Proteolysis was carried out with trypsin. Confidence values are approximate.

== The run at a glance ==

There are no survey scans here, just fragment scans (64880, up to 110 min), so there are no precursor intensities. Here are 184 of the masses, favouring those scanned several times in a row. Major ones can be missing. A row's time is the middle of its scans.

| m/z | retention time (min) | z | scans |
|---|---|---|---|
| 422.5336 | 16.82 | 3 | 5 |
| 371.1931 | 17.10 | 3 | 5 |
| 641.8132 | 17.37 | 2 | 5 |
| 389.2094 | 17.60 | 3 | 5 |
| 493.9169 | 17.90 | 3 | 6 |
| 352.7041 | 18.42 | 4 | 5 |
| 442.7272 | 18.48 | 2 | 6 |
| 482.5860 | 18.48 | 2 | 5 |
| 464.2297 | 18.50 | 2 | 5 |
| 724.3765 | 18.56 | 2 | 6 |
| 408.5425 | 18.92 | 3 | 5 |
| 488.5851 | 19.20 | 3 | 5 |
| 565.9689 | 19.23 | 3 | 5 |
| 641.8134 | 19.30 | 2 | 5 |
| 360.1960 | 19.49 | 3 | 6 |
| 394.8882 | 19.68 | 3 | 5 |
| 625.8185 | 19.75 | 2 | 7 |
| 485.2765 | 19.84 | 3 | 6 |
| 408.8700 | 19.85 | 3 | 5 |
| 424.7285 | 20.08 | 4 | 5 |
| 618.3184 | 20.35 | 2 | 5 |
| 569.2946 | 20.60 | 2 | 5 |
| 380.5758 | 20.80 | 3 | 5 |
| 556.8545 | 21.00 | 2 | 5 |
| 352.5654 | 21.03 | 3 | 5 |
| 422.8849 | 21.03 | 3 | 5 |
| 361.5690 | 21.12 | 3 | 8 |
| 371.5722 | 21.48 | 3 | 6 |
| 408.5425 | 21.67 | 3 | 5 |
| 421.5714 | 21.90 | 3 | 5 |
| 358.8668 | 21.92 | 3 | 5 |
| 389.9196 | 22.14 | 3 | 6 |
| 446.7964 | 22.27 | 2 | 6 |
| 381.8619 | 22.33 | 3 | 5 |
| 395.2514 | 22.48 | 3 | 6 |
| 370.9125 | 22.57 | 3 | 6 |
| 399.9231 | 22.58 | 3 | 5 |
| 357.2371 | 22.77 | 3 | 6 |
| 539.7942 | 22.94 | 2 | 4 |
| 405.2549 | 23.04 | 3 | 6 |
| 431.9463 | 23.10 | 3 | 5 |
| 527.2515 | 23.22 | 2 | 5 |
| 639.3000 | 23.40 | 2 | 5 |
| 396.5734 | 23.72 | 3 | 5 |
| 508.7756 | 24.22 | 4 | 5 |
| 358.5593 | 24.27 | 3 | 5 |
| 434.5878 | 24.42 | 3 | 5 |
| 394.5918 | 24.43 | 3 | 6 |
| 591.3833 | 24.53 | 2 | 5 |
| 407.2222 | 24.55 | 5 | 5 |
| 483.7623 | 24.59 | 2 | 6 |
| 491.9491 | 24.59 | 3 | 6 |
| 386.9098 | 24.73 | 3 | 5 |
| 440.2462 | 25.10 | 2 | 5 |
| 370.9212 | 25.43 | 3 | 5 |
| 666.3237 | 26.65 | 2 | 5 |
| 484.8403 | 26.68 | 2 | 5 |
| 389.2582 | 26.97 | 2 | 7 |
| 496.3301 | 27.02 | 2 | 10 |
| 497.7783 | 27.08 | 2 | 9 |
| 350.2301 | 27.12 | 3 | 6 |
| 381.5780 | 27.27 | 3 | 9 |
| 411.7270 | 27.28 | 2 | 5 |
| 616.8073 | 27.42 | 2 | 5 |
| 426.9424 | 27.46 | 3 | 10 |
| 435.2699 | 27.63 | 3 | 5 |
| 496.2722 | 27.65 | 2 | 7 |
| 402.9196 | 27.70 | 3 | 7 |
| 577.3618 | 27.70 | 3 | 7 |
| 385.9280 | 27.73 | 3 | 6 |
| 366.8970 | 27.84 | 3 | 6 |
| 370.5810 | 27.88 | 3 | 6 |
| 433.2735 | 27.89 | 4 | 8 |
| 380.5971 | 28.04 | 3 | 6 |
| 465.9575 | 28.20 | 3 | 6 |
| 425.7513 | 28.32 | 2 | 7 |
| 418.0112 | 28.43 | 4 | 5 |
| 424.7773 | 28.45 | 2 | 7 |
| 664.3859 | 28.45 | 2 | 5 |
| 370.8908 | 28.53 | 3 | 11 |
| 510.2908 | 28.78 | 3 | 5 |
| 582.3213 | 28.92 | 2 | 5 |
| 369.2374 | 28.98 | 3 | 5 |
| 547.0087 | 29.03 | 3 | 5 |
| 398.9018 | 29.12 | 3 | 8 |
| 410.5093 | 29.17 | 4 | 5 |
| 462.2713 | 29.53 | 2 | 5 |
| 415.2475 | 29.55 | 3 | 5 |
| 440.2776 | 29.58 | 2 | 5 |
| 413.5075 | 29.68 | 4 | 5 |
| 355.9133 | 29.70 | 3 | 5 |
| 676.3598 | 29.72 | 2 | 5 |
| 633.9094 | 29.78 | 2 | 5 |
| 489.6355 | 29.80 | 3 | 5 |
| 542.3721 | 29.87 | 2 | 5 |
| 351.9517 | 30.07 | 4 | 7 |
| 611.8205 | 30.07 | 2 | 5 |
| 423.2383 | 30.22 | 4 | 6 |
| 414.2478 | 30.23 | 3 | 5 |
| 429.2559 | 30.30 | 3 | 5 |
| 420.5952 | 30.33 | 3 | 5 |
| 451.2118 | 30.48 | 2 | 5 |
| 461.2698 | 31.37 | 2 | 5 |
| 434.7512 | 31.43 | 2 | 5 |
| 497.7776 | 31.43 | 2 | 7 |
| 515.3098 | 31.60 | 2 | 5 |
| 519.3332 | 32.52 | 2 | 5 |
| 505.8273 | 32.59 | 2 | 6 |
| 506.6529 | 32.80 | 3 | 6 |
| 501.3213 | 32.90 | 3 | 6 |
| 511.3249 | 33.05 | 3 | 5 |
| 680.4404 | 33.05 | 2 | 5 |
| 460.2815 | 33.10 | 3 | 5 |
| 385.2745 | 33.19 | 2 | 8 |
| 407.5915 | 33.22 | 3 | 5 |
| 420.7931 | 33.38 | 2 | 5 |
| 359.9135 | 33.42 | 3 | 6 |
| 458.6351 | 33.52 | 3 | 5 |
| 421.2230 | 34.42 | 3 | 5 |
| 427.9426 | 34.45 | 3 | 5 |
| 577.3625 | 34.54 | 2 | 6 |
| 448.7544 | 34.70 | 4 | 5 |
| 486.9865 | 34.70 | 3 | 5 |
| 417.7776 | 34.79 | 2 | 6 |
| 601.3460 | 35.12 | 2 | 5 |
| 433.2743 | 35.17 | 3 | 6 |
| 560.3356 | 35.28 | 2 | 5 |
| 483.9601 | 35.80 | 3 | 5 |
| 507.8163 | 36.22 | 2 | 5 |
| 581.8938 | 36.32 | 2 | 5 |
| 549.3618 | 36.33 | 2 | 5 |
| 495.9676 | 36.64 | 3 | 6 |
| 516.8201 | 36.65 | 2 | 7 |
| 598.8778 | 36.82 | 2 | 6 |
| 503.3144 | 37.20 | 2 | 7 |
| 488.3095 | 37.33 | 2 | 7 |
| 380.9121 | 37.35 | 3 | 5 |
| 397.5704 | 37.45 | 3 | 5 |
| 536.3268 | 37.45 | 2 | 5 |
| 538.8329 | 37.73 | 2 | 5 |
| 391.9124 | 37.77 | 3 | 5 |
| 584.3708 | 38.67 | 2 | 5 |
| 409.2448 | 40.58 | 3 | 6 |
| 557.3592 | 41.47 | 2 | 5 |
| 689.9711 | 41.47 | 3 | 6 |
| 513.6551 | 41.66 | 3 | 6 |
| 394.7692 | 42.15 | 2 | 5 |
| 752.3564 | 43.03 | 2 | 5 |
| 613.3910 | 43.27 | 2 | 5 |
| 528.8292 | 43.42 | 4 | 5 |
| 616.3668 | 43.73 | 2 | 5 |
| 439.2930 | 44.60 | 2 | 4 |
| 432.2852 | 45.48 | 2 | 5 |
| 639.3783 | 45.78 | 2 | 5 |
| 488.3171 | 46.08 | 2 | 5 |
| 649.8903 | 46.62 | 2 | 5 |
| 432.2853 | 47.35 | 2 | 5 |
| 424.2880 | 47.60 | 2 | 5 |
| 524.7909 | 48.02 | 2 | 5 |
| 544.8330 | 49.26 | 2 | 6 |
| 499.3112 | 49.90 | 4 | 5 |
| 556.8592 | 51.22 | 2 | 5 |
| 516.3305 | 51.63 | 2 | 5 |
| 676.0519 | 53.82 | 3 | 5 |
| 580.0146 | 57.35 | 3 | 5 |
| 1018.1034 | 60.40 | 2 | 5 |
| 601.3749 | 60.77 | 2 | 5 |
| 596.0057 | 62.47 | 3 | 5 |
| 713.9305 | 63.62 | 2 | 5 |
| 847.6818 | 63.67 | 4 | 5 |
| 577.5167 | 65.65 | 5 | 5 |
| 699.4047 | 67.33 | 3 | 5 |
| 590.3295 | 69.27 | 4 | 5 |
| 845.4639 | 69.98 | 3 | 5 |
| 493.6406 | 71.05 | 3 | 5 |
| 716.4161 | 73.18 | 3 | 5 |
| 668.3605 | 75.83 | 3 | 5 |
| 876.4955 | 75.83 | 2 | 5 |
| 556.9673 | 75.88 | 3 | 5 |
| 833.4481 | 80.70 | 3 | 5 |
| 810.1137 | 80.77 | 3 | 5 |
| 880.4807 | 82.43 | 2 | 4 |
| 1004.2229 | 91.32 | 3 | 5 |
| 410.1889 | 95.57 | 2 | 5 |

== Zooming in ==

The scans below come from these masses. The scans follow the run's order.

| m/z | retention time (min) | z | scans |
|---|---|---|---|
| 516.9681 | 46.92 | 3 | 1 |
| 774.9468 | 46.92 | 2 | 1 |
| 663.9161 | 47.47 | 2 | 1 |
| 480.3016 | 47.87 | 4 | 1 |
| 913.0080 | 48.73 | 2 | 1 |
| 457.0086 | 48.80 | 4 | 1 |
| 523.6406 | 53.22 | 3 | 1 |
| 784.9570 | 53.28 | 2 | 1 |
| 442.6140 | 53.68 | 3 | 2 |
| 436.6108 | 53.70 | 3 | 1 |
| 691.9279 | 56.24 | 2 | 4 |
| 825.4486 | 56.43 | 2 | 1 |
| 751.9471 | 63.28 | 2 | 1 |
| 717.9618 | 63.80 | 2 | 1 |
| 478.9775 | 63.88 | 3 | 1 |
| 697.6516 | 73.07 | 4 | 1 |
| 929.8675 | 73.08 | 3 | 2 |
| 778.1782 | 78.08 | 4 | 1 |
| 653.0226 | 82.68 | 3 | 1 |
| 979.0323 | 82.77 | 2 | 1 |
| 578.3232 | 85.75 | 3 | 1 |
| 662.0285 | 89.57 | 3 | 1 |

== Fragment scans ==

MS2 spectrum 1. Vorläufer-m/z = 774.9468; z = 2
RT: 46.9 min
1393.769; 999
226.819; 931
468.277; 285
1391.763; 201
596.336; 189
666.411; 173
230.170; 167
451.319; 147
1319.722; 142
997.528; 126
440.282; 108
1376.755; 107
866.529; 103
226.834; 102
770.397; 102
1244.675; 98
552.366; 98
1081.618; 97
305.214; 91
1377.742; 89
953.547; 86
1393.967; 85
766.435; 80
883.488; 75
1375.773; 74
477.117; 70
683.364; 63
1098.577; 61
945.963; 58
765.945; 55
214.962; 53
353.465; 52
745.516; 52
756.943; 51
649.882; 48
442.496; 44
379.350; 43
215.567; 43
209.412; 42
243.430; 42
Suggested sequence: [TMTpro]-YQSSLNTK[TMTpro] 99%
Fragment assignments: 451.319 -> y1 | 552.366 -> y2 | 666.411 -> y3 | 866.529 -> y5 | 953.547 -> y6 | 1081.618 -> y7 | 468.277 -> b1 | 596.336 -> b2 | 683.364 -> b3 | 770.397 -> b4 | 883.488 -> b5 | 997.528 -> b6 | 1098.577 -> b7 | 440.282 -> a1 | 765.945 -> p-H2O^2 | 766.435 -> p-NH3^2 | 305.214 -> whole tag

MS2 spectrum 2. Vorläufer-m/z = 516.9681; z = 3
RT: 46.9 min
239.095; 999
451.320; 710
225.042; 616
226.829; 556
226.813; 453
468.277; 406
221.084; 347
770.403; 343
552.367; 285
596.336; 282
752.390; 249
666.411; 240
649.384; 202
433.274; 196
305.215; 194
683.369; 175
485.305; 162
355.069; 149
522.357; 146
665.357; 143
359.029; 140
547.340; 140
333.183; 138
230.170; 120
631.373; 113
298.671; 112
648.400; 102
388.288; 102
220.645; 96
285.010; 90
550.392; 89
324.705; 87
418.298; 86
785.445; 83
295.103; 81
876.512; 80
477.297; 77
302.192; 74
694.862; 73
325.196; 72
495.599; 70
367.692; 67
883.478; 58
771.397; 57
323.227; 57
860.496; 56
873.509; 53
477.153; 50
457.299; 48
The same neutral mass as scan 1, at another charge and at about the same time. Shared peaks include scan 1's b1, b2, b3, b4, b5, y1, y2 and y3.
Suggested sequence: [TMTpro]-YQSSLNTK[TMTpro] 99%
Fragment assignments: 451.320 -> y1 | 552.367 -> y2 | 666.411 -> y3 | 468.277 -> b1 | 596.336 -> b2 | 683.369 -> b3 | 770.403 -> b4 | 883.478 -> b5 | 648.400 -> y3-H2O | 649.384 -> y3-NH3 | 324.705 -> y3-H2O^2 | 325.196 -> y3-NH3^2 | 665.357 -> b3-H2O | 752.390 -> b4-H2O | 305.215 -> whole tag

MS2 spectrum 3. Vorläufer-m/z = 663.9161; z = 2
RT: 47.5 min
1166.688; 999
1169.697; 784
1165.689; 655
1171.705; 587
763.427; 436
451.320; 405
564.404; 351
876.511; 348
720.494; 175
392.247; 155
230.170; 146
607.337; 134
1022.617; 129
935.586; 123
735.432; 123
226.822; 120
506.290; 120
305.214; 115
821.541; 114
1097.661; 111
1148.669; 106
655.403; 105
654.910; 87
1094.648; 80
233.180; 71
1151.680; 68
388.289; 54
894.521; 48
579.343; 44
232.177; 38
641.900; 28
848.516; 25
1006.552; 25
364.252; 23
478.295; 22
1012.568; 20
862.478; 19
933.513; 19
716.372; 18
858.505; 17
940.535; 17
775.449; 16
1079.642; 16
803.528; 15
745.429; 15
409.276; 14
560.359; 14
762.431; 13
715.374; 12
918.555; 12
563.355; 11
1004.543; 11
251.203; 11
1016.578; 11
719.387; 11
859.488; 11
Suggested sequence: [TMTpro]-SNTGVLK[TMTpro] 98%
Fragment assignments: 451.320 -> y1 | 564.404 -> y2 | 720.494 -> y4 | 821.541 -> y5 | 935.586 -> y6 | 392.247 -> b1 | 506.290 -> b2 | 607.337 -> b3 | 763.427 -> b5 | 876.511 -> b6 | 803.528 -> y5-H2O | 918.555 -> y6-NH3 | 858.505 -> b6-H2O | 859.488 -> b6-NH3 | 364.252 -> a1 | 478.295 -> a2 | 579.343 -> a3 | 735.432 -> a5 | 848.516 -> a6 | 654.910 -> p-H2O^2 | 655.403 -> p-NH3^2 | 305.214 -> whole tag

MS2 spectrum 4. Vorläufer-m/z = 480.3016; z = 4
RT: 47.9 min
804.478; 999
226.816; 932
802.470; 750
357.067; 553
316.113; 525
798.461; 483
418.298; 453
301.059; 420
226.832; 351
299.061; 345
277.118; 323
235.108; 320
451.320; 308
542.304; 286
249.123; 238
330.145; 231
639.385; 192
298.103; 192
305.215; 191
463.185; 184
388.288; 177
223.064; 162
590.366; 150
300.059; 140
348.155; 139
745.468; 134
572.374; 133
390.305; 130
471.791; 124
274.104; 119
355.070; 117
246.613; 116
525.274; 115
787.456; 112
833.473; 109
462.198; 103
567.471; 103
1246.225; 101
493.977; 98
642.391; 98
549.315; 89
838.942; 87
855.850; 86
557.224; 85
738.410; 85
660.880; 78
Suggested sequence: none found

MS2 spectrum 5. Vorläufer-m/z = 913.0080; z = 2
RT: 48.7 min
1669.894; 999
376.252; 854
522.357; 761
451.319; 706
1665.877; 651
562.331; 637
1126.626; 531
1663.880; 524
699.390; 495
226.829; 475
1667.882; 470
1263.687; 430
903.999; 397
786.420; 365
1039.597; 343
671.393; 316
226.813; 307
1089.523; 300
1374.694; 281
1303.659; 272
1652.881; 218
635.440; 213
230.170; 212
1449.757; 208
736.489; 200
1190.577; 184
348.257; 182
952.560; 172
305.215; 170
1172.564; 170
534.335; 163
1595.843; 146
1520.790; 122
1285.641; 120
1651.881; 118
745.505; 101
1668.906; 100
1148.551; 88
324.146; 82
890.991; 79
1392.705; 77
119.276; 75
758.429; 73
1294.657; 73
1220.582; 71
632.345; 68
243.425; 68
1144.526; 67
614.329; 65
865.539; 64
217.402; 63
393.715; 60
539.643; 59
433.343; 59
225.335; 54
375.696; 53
Suggested sequence: [TMTpro]-AWHSSSETIAK[TMTpro] 99%
Fragment assignments: 451.319 -> y1 | 522.357 -> y2 | 635.440 -> y3 | 736.489 -> y4 | 865.539 -> y5 | 952.560 -> y6 | 1039.597 -> y7 | 1126.626 -> y8 | 1263.687 -> y9 | 632.345 -> y9^2 | 1449.757 -> y10 | 376.252 -> b1 | 562.331 -> b2 | 699.390 -> b3 | 786.420 -> b4 | 1089.523 -> b7 | 1190.577 -> b8 | 1303.659 -> b9 | 1374.694 -> b10 | 1172.564 -> b8-H2O | 1285.641 -> b9-H2O | 348.257 -> a1 | 534.335 -> a2 | 671.393 -> a3 | 758.429 -> a4 | 903.999 -> p-H2O^2 | 324.146 -> internal WH | 305.215 -> whole tag

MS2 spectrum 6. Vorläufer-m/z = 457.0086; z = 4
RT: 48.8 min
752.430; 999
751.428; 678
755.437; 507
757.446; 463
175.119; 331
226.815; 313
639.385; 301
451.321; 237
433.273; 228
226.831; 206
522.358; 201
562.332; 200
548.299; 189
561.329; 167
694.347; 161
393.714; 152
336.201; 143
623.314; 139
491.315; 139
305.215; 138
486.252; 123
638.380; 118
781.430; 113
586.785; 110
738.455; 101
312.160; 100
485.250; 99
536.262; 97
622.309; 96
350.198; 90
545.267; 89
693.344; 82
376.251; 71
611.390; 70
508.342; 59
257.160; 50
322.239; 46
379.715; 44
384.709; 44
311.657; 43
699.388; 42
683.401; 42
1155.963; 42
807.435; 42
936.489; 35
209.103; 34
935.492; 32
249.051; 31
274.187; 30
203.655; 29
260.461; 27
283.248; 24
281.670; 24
Same neutral mass as scan 5, in a different charge state and at about the same time. Recurring here: that scan's b1, b2, b3, y1 and y2.
Suggested sequence: [TMTpro]-AWHSSSETIAK[TMTpro] 99%
Fragment assignments: 451.321 -> y1 | 522.358 -> y2 | 433.273 -> y5^2 | 376.251 -> b1 | 562.332 -> b2 | 699.388 -> b3 | 350.198 -> b3^2 | 393.714 -> b4^2 | 545.267 -> b7^2 | 384.709 -> b4-H2O^2 | 536.262 -> b7-H2O^2 | 586.785 -> b8-H2O^2 | 305.215 -> whole tag

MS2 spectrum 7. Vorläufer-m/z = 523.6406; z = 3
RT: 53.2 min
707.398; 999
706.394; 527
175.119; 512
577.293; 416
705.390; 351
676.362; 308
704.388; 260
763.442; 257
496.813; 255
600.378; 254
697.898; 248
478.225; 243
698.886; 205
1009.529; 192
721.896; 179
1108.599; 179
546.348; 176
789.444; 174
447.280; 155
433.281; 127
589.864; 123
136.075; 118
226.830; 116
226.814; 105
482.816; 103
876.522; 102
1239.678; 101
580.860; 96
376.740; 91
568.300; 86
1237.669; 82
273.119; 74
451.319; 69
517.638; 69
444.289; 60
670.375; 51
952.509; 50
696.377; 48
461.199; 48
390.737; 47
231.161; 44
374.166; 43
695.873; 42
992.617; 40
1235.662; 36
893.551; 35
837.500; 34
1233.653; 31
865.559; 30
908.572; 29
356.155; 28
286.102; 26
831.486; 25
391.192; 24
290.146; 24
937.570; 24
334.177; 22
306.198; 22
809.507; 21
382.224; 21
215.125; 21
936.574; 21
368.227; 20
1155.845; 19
Suggested sequence: [TMTpro]-RVGYLVVSTDR 99%
Fragment assignments: 175.119 -> y1 | 290.146 -> y2 | 391.192 -> y3 | 478.225 -> y4 | 577.293 -> y5 | 676.362 -> y6 | 789.444 -> y7 | 952.509 -> y8 | 1009.529 -> y9 | 1108.599 -> y10 | 231.161 -> b1^2 | 390.737 -> b4^2 | 893.551 -> b5 | 447.280 -> b5^2 | 992.617 -> b6 | 496.813 -> b6^2 | 546.348 -> b7^2 | 589.864 -> b8^2 | 697.898 -> b10^2 | 273.119 -> y2-NH3 | 374.166 -> y3-NH3 | 461.199 -> y4-NH3 | 600.378 -> b3-NH3 | 763.442 -> b4-NH3 | 382.224 -> b4-NH3^2 | 876.522 -> b5-NH3 | 580.860 -> b8-H2O^2 | 865.559 -> a5 | 517.638 -> p-H2O^3 | 334.177 -> internal GYL | 136.075 -> imm. Y

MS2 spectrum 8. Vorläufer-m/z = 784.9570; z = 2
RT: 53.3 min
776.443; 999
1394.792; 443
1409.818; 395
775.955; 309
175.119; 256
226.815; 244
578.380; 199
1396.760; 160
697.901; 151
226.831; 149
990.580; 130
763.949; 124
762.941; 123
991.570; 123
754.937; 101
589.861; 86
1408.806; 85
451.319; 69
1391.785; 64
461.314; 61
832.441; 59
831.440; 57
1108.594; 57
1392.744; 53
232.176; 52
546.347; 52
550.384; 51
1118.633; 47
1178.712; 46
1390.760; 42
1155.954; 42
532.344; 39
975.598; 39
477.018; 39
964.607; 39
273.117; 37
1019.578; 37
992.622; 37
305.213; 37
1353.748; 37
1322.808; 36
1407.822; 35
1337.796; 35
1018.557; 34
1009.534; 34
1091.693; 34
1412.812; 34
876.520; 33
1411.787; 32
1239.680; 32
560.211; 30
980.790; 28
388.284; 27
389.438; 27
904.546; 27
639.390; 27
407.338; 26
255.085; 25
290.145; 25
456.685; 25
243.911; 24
The same neutral mass as scan 7, at another charge and at about the same time. The peaks in common include scan 7's b6, b7^2, b8^2, b10^2, y1, y2, y9 and y10.
Suggested sequence: [TMTpro]-RVGYLVVSTDR 99%
Fragment assignments: 175.119 -> y1 | 290.145 -> y2 | 1009.534 -> y9 | 1108.594 -> y10 | 461.314 -> b1 | 992.622 -> b6 | 1091.693 -> b7 | 546.347 -> b7^2 | 1178.712 -> b8 | 589.861 -> b8^2 | 1394.792 -> b10 | 697.901 -> b10^2 | 273.117 -> y2-NH3 | 876.520 -> b5-NH3 | 975.598 -> b6-NH3 | 775.955 -> p-H2O^2 | 776.443 -> p-NH3^2 | 305.213 -> whole tag

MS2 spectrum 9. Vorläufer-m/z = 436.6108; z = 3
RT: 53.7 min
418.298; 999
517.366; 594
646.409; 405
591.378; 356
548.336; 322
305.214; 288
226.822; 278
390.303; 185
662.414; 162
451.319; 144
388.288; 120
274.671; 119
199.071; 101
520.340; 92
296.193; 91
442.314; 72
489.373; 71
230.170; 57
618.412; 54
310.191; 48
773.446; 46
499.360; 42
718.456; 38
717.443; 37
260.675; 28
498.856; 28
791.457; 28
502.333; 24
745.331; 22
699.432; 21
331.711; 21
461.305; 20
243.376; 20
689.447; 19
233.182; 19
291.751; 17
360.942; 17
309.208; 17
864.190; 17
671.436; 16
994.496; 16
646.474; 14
Suggested sequence: [TMTpro]-LVEAAS[Dehydrated]K[TMTpro] 90%
Fragment assignments: 451.319 -> y1 | 520.340 -> y2 | 260.675 -> y2^2 | 591.378 -> y3 | 296.193 -> y3^2 | 662.414 -> y4 | 331.711 -> y4^2 | 791.457 -> y5 | 418.298 -> b1 | 517.366 -> b2 | 646.409 -> b3 | 717.443 -> b4 | 502.333 -> y2-H2O | 773.446 -> y5-H2O | 499.360 -> b2-H2O | 699.432 -> b4-H2O | 390.303 -> a1 | 489.373 -> a2 | 618.412 -> a3 | 689.447 -> a4 | 305.214 -> whole tag

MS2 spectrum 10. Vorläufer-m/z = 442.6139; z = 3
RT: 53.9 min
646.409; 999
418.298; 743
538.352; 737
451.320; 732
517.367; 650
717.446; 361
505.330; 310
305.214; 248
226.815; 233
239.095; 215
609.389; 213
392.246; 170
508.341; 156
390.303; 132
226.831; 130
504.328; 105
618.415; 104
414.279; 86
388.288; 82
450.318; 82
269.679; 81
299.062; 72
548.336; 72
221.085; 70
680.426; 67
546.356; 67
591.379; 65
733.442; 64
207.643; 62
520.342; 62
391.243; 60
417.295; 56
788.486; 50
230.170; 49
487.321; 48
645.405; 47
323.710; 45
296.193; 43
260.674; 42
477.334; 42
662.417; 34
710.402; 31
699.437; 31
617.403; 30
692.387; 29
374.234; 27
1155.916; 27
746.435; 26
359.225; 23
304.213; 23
Compared with scan 9, the neutral mass is about 18.01 Da heavier. Recurring here: that scan's b1, b2, b3, b4 and y1. Shifted by that mass, divided by the ion's charge: that scan's y2 to 538.352, y2^2 to 269.679, y3 to 609.389, y4 to 680.426.
Suggested sequence: [TMTpro]-LVEAASK[TMTpro] 99%
Fragment assignments: 451.320 -> y1 | 538.352 -> y2 | 269.679 -> y2^2 | 609.389 -> y3 | 680.426 -> y4 | 418.298 -> b1 | 517.367 -> b2 | 646.409 -> b3 | 717.446 -> b4 | 788.486 -> b5 | 520.342 -> y2-H2O | 260.674 -> y2-H2O^2 | 591.379 -> y3-H2O | 296.193 -> y3-H2O^2 | 662.417 -> y4-H2O | 699.437 -> b4-H2O | 390.303 -> a1 | 618.415 -> a3 | 305.214 -> whole tag

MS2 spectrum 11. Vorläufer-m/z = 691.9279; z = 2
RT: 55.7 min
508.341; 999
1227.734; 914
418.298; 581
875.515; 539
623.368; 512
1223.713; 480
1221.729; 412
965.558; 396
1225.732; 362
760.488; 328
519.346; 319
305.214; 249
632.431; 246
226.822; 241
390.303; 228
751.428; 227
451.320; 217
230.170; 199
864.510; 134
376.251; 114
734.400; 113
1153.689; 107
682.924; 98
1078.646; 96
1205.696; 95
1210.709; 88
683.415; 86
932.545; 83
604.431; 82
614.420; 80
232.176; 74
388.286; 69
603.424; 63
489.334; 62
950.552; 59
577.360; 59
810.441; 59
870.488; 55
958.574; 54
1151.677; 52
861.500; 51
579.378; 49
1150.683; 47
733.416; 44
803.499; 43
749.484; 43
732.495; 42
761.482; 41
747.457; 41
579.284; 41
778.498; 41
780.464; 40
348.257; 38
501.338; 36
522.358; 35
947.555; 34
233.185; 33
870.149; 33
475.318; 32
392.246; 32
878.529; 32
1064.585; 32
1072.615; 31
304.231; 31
Suggested sequence: [TMTpro]-ITINGEK[TMTpro] 70%
Fragment assignments: 451.320 -> y1 | 751.428 -> y4 | 864.510 -> y5 | 965.558 -> y6 | 418.298 -> b1 | 519.346 -> b2 | 632.431 -> b3 | 803.499 -> b5 | 932.545 -> b6 | 733.416 -> y4-H2O | 734.400 -> y4-NH3 | 947.555 -> y6-H2O | 501.338 -> b2-H2O | 614.420 -> b3-H2O | 390.303 -> a1 | 604.431 -> a3 | 682.924 -> p-H2O^2 | 683.415 -> p-NH3^2 | 305.214 -> whole tag

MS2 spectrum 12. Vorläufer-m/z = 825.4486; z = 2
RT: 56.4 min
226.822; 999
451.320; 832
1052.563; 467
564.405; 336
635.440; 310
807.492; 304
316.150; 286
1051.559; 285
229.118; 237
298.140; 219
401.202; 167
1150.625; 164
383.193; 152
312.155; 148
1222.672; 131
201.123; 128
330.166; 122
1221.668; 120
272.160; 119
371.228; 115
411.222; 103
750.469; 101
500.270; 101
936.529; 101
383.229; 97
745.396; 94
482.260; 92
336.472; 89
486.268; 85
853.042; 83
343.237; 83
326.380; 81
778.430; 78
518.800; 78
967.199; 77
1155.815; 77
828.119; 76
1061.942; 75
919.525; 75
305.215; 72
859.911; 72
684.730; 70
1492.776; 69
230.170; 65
Suggested sequence: VESLAVDEGDAIK[TMTpro] 99%
Fragment assignments: 451.320 -> y1 | 564.405 -> y2 | 635.440 -> y3 | 750.469 -> y4 | 807.492 -> y5 | 936.529 -> y6 | 1051.559 -> y7 | 1150.625 -> y8 | 1221.668 -> y9 | 229.118 -> b2 | 316.150 -> b3 | 500.270 -> b5 | 298.140 -> b3-H2O | 411.222 -> b4-H2O | 482.260 -> b5-H2O | 201.123 -> a2 | 272.160 -> internal SLA | 312.155 -> internal ESL-H2O | 330.166 -> internal ESL | 371.228 -> internal SLAV | 401.202 -> internal ESLA | 305.215 -> whole tag | 1222.672 -> y9 13C

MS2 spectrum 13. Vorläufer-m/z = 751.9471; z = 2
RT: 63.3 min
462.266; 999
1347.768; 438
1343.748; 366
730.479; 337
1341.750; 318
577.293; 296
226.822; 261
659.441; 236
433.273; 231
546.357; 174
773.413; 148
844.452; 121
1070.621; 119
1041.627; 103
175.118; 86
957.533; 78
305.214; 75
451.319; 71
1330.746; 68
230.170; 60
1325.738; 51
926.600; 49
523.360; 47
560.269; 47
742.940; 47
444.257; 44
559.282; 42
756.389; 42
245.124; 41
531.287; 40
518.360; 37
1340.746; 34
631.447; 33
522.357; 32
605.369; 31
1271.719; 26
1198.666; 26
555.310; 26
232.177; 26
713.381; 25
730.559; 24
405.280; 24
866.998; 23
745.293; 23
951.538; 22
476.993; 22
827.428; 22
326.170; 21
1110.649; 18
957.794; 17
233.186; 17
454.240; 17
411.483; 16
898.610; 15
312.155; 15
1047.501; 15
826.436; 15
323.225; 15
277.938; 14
Suggested sequence: [TMTpro]-QLLAPVN[Deamidated]SISR 99%
Fragment assignments: 175.118 -> y1 | 462.266 -> y4 | 577.293 -> y5 | 773.413 -> y7 | 844.452 -> y8 | 957.533 -> y9 | 1070.621 -> y10 | 433.273 -> b1 | 546.357 -> b2 | 659.441 -> b3 | 730.479 -> b4 | 926.600 -> b6 | 1041.627 -> b7 | 245.124 -> y2-NH3 | 444.257 -> y4-H2O | 559.282 -> y5-H2O | 560.269 -> y5-NH3 | 756.389 -> y7-NH3 | 826.436 -> y8-H2O | 827.428 -> y8-NH3 | 1110.649 -> b8-H2O | 405.280 -> a1 | 518.360 -> a2 | 631.447 -> a3 | 898.610 -> a6 | 742.940 -> p-H2O^2 | 312.155 -> internal PVN[Deamidated] | 305.214 -> whole tag

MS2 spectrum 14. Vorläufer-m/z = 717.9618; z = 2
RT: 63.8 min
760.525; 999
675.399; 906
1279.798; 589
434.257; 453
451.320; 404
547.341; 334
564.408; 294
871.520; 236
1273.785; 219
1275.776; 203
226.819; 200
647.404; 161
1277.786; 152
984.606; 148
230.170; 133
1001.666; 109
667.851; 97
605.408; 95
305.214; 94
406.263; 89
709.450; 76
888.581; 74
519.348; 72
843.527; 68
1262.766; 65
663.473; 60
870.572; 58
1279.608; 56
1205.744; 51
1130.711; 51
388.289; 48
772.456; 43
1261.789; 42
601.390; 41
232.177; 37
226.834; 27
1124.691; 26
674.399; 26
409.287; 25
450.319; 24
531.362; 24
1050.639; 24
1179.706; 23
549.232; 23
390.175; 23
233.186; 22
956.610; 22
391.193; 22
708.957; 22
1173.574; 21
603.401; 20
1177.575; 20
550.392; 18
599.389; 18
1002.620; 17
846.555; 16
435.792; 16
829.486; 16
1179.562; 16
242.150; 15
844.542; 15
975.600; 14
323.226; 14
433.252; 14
Suggested sequence: [TMTpro]-ELQPVLK[TMTpro] 99%
Fragment assignments: 451.320 -> y1 | 564.408 -> y2 | 663.473 -> y3 | 760.525 -> y4 | 888.581 -> y5 | 1001.666 -> y6 | 434.257 -> b1 | 547.341 -> b2 | 675.399 -> b3 | 772.456 -> b4 | 871.520 -> b5 | 984.606 -> b6 | 406.263 -> a1 | 519.348 -> a2 | 647.404 -> a3 | 843.527 -> a5 | 956.610 -> a6 | 708.957 -> p-H2O^2 | 709.450 -> p-NH3^2 | 242.150 -> internal LQ | 305.214 -> whole tag

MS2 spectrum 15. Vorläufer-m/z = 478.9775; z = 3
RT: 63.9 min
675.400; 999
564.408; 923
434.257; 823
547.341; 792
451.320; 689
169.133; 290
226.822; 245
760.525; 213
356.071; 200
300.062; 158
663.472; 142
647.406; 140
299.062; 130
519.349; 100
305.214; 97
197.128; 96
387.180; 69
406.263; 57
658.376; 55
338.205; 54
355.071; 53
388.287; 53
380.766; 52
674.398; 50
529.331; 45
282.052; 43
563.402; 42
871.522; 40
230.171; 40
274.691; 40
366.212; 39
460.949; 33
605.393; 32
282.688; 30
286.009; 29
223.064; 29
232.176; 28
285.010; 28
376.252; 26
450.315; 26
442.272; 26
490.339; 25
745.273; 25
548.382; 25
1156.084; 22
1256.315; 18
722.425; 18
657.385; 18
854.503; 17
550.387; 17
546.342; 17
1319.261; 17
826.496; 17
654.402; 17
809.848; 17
Same neutral mass as scan 14, at another charge and at about the same time. The peaks in common include that scan's b1, b2, b3, b5, y1, y2, y3 and y4.
Suggested sequence: [TMTpro]-ELQPVLK[TMTpro] 98%
Fragment assignments: 451.320 -> y1 | 564.408 -> y2 | 663.472 -> y3 | 760.525 -> y4 | 380.766 -> y4^2 | 434.257 -> b1 | 547.341 -> b2 | 675.400 -> b3 | 871.522 -> b5 | 529.331 -> b2-H2O | 657.385 -> b3-H2O | 658.376 -> b3-NH3 | 406.263 -> a1 | 519.349 -> a2 | 647.406 -> a3 | 169.133 -> internal PV-CO | 197.128 -> internal PV | 305.214 -> whole tag

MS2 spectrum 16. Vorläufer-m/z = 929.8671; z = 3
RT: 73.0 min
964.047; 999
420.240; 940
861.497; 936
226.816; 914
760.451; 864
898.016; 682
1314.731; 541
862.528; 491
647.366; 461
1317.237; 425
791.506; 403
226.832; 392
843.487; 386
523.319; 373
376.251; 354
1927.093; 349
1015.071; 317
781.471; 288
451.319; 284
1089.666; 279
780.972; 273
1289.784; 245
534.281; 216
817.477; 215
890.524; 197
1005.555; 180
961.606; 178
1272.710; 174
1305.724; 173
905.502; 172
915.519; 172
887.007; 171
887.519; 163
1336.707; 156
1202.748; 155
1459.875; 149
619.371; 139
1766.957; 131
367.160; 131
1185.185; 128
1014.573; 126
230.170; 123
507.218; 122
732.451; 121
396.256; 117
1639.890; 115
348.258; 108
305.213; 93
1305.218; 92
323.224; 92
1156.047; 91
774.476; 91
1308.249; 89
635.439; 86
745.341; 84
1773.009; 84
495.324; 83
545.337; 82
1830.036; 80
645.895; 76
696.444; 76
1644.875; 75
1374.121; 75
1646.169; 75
Suggested sequence: [TMTpro]-N[Deamidated]NLLTPGPDTGISLQVAPSK[TMTpro]R 95%
Fragment assignments: 791.506 -> y4 | 396.256 -> y4^2 | 961.606 -> y6 | 1089.666 -> y7 | 545.337 -> y7^2 | 1202.748 -> y8 | 1289.784 -> y9 | 1459.875 -> y11 | 780.972 -> y12^2 | 1773.009 -> y14 | 887.007 -> y14^2 | 1830.036 -> y15 | 915.519 -> y15^2 | 1927.093 -> y16 | 964.047 -> y16^2 | 1014.573 -> y17^2 | 420.240 -> b1 | 534.281 -> b2 | 647.366 -> b3 | 760.451 -> b4 | 861.497 -> b5 | 774.476 -> y4-NH3 | 1005.555 -> y17-H2O^2 | 843.487 -> b5-H2O | 619.371 -> a3 | 732.451 -> a4 | 367.160 -> internal PGPD | 305.213 -> whole tag | 781.471 -> y12^2 13C

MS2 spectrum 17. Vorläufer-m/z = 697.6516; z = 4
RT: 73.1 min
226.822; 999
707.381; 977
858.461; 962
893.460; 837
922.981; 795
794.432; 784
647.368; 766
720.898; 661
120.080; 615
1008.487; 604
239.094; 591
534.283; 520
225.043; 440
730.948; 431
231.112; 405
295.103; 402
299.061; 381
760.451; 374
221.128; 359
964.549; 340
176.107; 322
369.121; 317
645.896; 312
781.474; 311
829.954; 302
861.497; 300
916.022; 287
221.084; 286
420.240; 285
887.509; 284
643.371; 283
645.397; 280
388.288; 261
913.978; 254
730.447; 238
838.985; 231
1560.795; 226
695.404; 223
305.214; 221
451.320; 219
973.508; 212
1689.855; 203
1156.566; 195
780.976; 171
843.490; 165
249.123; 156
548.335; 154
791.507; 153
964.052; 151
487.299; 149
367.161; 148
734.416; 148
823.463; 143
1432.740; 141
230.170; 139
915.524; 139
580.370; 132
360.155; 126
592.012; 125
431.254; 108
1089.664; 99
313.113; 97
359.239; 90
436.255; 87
Same neutral mass as scan 16, in a different charge state and at about the same time. The peaks in common include that scan's b3, b4, b5, y4, y7, y12^2, y15^2 and y16^2.
Suggested sequence: [TMTpro]-N[Deamidated]NLLTPGPDTGISLQVAPSK[TMTpro]R 90%; [TMTpro]-NN[Deamidated]LLTPGPDTGISLQVAPSK[TMTpro]R 5%
Localization is not certain.
Fragment assignments (best match): 791.507 -> y4 | 1089.664 -> y7 | 645.397 -> y9^2 | 730.447 -> y11^2 | 487.299 -> y11^3 | 780.976 -> y12^2 | 915.524 -> y15^2 | 964.052 -> y16^2 | 420.240 -> b1 | 534.283 -> b2 | 647.368 -> b3 | 760.451 -> b4 | 861.497 -> b5 | 843.490 -> b5-H2O | 305.214 -> whole tag | 645.896 -> y9^2 13C | 781.474 -> y12^2 13C | 916.022 -> y15^2 13C | 964.549 -> y16^2 13C

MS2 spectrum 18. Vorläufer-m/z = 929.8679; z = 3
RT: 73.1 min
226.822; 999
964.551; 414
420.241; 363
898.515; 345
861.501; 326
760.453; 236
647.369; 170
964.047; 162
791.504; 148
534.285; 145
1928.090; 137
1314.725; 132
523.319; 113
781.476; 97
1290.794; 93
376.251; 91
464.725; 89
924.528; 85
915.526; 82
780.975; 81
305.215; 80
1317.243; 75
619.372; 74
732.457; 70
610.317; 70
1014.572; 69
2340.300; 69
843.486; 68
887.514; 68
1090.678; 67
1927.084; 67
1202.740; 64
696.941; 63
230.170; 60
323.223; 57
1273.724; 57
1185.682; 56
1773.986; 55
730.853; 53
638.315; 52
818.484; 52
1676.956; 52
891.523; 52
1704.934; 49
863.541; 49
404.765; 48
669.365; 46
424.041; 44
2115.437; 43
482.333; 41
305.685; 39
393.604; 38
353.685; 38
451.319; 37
Same precursor as scan 16 and at about the same time. The peaks in common include scan 16's b5, y4, y8, y12^2, y15^2, y16, y16^2 and y17^2.
Suggested sequence: [TMTpro]-N[Deamidated]NLLTPGPDTGISLQVAPSK[TMTpro]R 90%
Fragment assignments: 791.504 -> y4 | 1202.740 -> y8 | 780.975 -> y12^2 | 915.526 -> y15^2 | 1927.084 -> y16 | 964.047 -> y16^2 | 1014.572 -> y17^2 | 420.241 -> b1 | 534.285 -> b2 | 647.369 -> b3 | 760.453 -> b4 | 861.501 -> b5 | 843.486 -> b5-H2O | 619.372 -> a3 | 732.457 -> a4 | 305.215 -> whole tag | 781.476 -> y12^2 13C | 1928.090 -> y16 13C

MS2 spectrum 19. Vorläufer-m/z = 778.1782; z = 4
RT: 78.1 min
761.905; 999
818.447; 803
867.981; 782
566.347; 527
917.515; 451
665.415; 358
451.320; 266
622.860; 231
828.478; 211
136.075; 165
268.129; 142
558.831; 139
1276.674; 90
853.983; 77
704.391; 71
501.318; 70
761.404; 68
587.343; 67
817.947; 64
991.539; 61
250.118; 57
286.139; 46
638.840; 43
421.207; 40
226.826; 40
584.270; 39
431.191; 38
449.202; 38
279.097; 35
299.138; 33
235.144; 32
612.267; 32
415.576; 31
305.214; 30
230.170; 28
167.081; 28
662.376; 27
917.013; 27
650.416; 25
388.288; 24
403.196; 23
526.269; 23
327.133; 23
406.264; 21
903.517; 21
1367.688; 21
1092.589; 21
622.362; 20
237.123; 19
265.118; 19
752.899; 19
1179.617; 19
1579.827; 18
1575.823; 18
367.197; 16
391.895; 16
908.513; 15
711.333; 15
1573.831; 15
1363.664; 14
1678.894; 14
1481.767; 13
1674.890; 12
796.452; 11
Suggested sequence: [TMTpro]-TYK[TMTpro]DGAYDLVVPSTYYVDK[TMTpro] 99%
Fragment assignments: 451.320 -> y1 | 566.347 -> y2 | 665.415 -> y3 | 828.478 -> y4 | 991.539 -> y5 | 1092.589 -> y6 | 1179.617 -> y7 | 1276.674 -> y8 | 638.840 -> y8^2 | 406.264 -> b1 | 501.318 -> b3^2 | 558.831 -> b4^2 | 587.343 -> b5^2 | 622.860 -> b6^2 | 704.391 -> b7^2 | 761.905 -> b8^2 | 818.447 -> b9^2 | 867.981 -> b10^2 | 917.515 -> b11^2 | 752.899 -> b8-H2O^2 | 908.513 -> b11-H2O^2 | 237.123 -> internal TY-CO | 265.118 -> internal TY | 268.129 -> internal PST-H2O | 279.097 -> internal YD | 286.139 -> internal PST | 299.138 -> internal YY-CO | 327.133 -> internal YY | 449.202 -> internal PSTY | 612.267 -> internal PSTYY | 711.333 -> internal PSTYYV | 136.075 -> imm. Y | 305.214 -> whole tag

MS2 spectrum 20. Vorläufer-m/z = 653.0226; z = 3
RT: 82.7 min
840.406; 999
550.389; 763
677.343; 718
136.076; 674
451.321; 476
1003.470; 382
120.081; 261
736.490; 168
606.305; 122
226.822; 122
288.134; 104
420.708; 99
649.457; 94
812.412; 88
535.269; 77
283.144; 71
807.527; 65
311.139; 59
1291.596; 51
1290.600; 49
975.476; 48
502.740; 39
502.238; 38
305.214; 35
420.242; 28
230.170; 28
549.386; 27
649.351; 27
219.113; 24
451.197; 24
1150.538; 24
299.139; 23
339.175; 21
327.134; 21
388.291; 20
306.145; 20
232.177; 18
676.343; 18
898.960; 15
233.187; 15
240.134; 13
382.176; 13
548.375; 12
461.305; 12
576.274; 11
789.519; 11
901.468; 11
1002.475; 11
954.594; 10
Suggested sequence: [TMTpro]-DDAAYYFASVVK[TMTpro] 99%
Fragment assignments: 451.321 -> y1 | 550.389 -> y2 | 649.457 -> y3 | 736.490 -> y4 | 807.527 -> y5 | 954.594 -> y6 | 420.242 -> b1 | 535.269 -> b2 | 606.305 -> b3 | 677.343 -> b4 | 840.406 -> b5 | 1003.470 -> b6 | 1150.538 -> b7 | 789.519 -> y5-H2O | 1290.600 -> b9-H2O | 649.351 -> a4 | 812.412 -> a5 | 975.476 -> a6 | 219.113 -> internal FA | 283.144 -> internal YF-CO | 299.139 -> internal YY-CO | 306.145 -> internal AAY | 311.139 -> internal YF | 327.134 -> internal YY | 382.176 -> internal YFA | 120.081 -> imm. F | 136.076 -> imm. Y | 305.214 -> whole tag | 1291.596 -> b9-H2O 13C

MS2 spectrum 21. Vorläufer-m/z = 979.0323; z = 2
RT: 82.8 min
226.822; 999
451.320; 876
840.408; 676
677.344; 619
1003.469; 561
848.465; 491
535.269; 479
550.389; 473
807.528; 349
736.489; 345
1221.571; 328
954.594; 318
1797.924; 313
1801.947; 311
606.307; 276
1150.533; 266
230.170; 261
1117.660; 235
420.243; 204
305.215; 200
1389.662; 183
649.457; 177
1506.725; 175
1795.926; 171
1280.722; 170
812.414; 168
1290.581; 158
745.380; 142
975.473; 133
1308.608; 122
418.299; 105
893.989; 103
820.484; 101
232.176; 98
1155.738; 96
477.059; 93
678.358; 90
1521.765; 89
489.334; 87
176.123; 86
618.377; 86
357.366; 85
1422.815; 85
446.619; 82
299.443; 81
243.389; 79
Same neutral mass as scan 20, at another charge and at about the same time. Shared peaks include that scan's b6, b7, y1, y2, y3, y4, y5 and y6.
Suggested sequence: [TMTpro]-DDAAYYFASVVK[TMTpro] 99%
Fragment assignments: 451.320 -> y1 | 550.389 -> y2 | 649.457 -> y3 | 736.489 -> y4 | 807.528 -> y5 | 954.594 -> y6 | 1117.660 -> y7 | 1280.722 -> y8 | 420.243 -> b1 | 535.269 -> b2 | 606.307 -> b3 | 677.344 -> b4 | 840.408 -> b5 | 1003.469 -> b6 | 1150.533 -> b7 | 1221.571 -> b8 | 1308.608 -> b9 | 1389.662 -> b10-H2O | 812.414 -> a5 | 975.473 -> a6 | 305.215 -> whole tag

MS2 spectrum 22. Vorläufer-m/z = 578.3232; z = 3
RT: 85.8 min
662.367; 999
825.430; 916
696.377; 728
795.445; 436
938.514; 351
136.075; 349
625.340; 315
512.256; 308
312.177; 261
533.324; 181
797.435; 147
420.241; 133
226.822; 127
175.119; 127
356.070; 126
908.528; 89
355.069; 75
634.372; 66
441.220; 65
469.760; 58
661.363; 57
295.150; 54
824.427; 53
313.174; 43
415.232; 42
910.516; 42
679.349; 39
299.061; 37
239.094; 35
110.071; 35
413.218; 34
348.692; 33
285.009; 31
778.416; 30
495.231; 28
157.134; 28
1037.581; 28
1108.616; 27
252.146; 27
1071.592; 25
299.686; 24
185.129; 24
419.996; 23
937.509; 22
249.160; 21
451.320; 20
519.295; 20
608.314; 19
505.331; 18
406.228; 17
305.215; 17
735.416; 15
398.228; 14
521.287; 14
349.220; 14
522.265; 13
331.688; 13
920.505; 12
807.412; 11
Suggested sequence: [TMTpro]-DLEYLVALAEHR 99%
Fragment assignments: 175.119 -> y1 | 312.177 -> y2 | 441.220 -> y3 | 512.256 -> y4 | 625.340 -> y5 | 313.174 -> y5^2 | 696.377 -> y6 | 348.692 -> y6^2 | 795.445 -> y7 | 398.228 -> y7^2 | 908.528 -> y8 | 1071.592 -> y9 | 420.241 -> b1 | 533.324 -> b2 | 662.367 -> b3 | 825.430 -> b4 | 938.514 -> b5 | 1037.581 -> b6 | 1108.616 -> b7 | 295.150 -> y2-NH3 | 495.231 -> y4-NH3 | 608.314 -> y5-NH3 | 679.349 -> y6-NH3 | 778.416 -> y7-NH3 | 807.412 -> b4-H2O | 920.505 -> b5-H2O | 505.331 -> a2 | 634.372 -> a3 | 797.435 -> a4 | 910.516 -> a5 | 157.134 -> internal AL-CO | 185.129 -> internal AL | 110.071 -> imm. H | 136.075 -> imm. Y | 305.215 -> whole tag

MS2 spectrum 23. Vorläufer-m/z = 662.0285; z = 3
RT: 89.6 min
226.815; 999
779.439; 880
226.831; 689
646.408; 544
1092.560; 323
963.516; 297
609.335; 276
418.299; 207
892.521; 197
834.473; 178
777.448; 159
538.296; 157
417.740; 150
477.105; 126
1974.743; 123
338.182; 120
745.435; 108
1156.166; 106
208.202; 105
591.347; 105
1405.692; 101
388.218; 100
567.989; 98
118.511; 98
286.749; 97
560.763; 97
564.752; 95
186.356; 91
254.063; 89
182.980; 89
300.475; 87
Suggested sequence: [TMTpro]-LIDMGEEIGLATVYR 99%
Fragment assignments: 338.182 -> y2 | 538.296 -> y4 | 609.335 -> y5 | 779.439 -> y7 | 892.521 -> y8 | 418.299 -> b1 | 646.408 -> b3 | 777.448 -> b4 | 834.473 -> b5 | 963.516 -> b6 | 1092.560 -> b7

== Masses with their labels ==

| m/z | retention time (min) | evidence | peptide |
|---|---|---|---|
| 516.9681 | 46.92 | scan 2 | [TMTpro]-YQSSLNTK[TMTpro] |
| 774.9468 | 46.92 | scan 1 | [TMTpro]-YQSSLNTK[TMTpro] |
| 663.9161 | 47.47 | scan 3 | [TMTpro]-SNTGVLK[TMTpro] |
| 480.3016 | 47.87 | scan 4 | unknown |
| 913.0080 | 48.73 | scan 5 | [TMTpro]-AWHSSSETIAK[TMTpro] |
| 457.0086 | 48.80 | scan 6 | [TMTpro]-AWHSSSETIAK[TMTpro] |
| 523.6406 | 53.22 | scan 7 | [TMTpro]-RVGYLVVSTDR |
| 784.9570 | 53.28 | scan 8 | [TMTpro]-RVGYLVVSTDR |
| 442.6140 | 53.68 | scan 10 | [TMTpro]-LVEAASK[TMTpro] |
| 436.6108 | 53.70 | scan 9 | [TMTpro]-LVEAAS[Dehydrated]K[TMTpro] |
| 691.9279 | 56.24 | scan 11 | [TMTpro]-ITINGEK[TMTpro] (uncertain) |
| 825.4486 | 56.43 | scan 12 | VESLAVDEGDAIK[TMTpro] |
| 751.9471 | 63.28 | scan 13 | [TMTpro]-QLLAPVN[Deamidated]SISR |
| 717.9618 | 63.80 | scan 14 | [TMTpro]-ELQPVLK[TMTpro] |
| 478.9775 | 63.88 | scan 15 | [TMTpro]-ELQPVLK[TMTpro] |
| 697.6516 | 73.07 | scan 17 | [TMTpro]-N[Deamidated]NLLTPGPDTGISLQVAPSK[TMTpro]R (site uncertain) |
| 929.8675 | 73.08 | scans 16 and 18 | [TMTpro]-N[Deamidated]NLLTPGPDTGISLQVAPSK[TMTpro]R |
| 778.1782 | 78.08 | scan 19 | [TMTpro]-TYK[TMTpro]DGAYDLVVPSTYYVDK[TMTpro] |
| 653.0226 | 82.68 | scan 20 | [TMTpro]-DDAAYYFASVVK[TMTpro] |
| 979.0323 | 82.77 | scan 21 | [TMTpro]-DDAAYYFASVVK[TMTpro] |
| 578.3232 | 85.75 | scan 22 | [TMTpro]-DLEYLVALAEHR |
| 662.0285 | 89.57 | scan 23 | [TMTpro]-LIDMGEEIGLATVYR |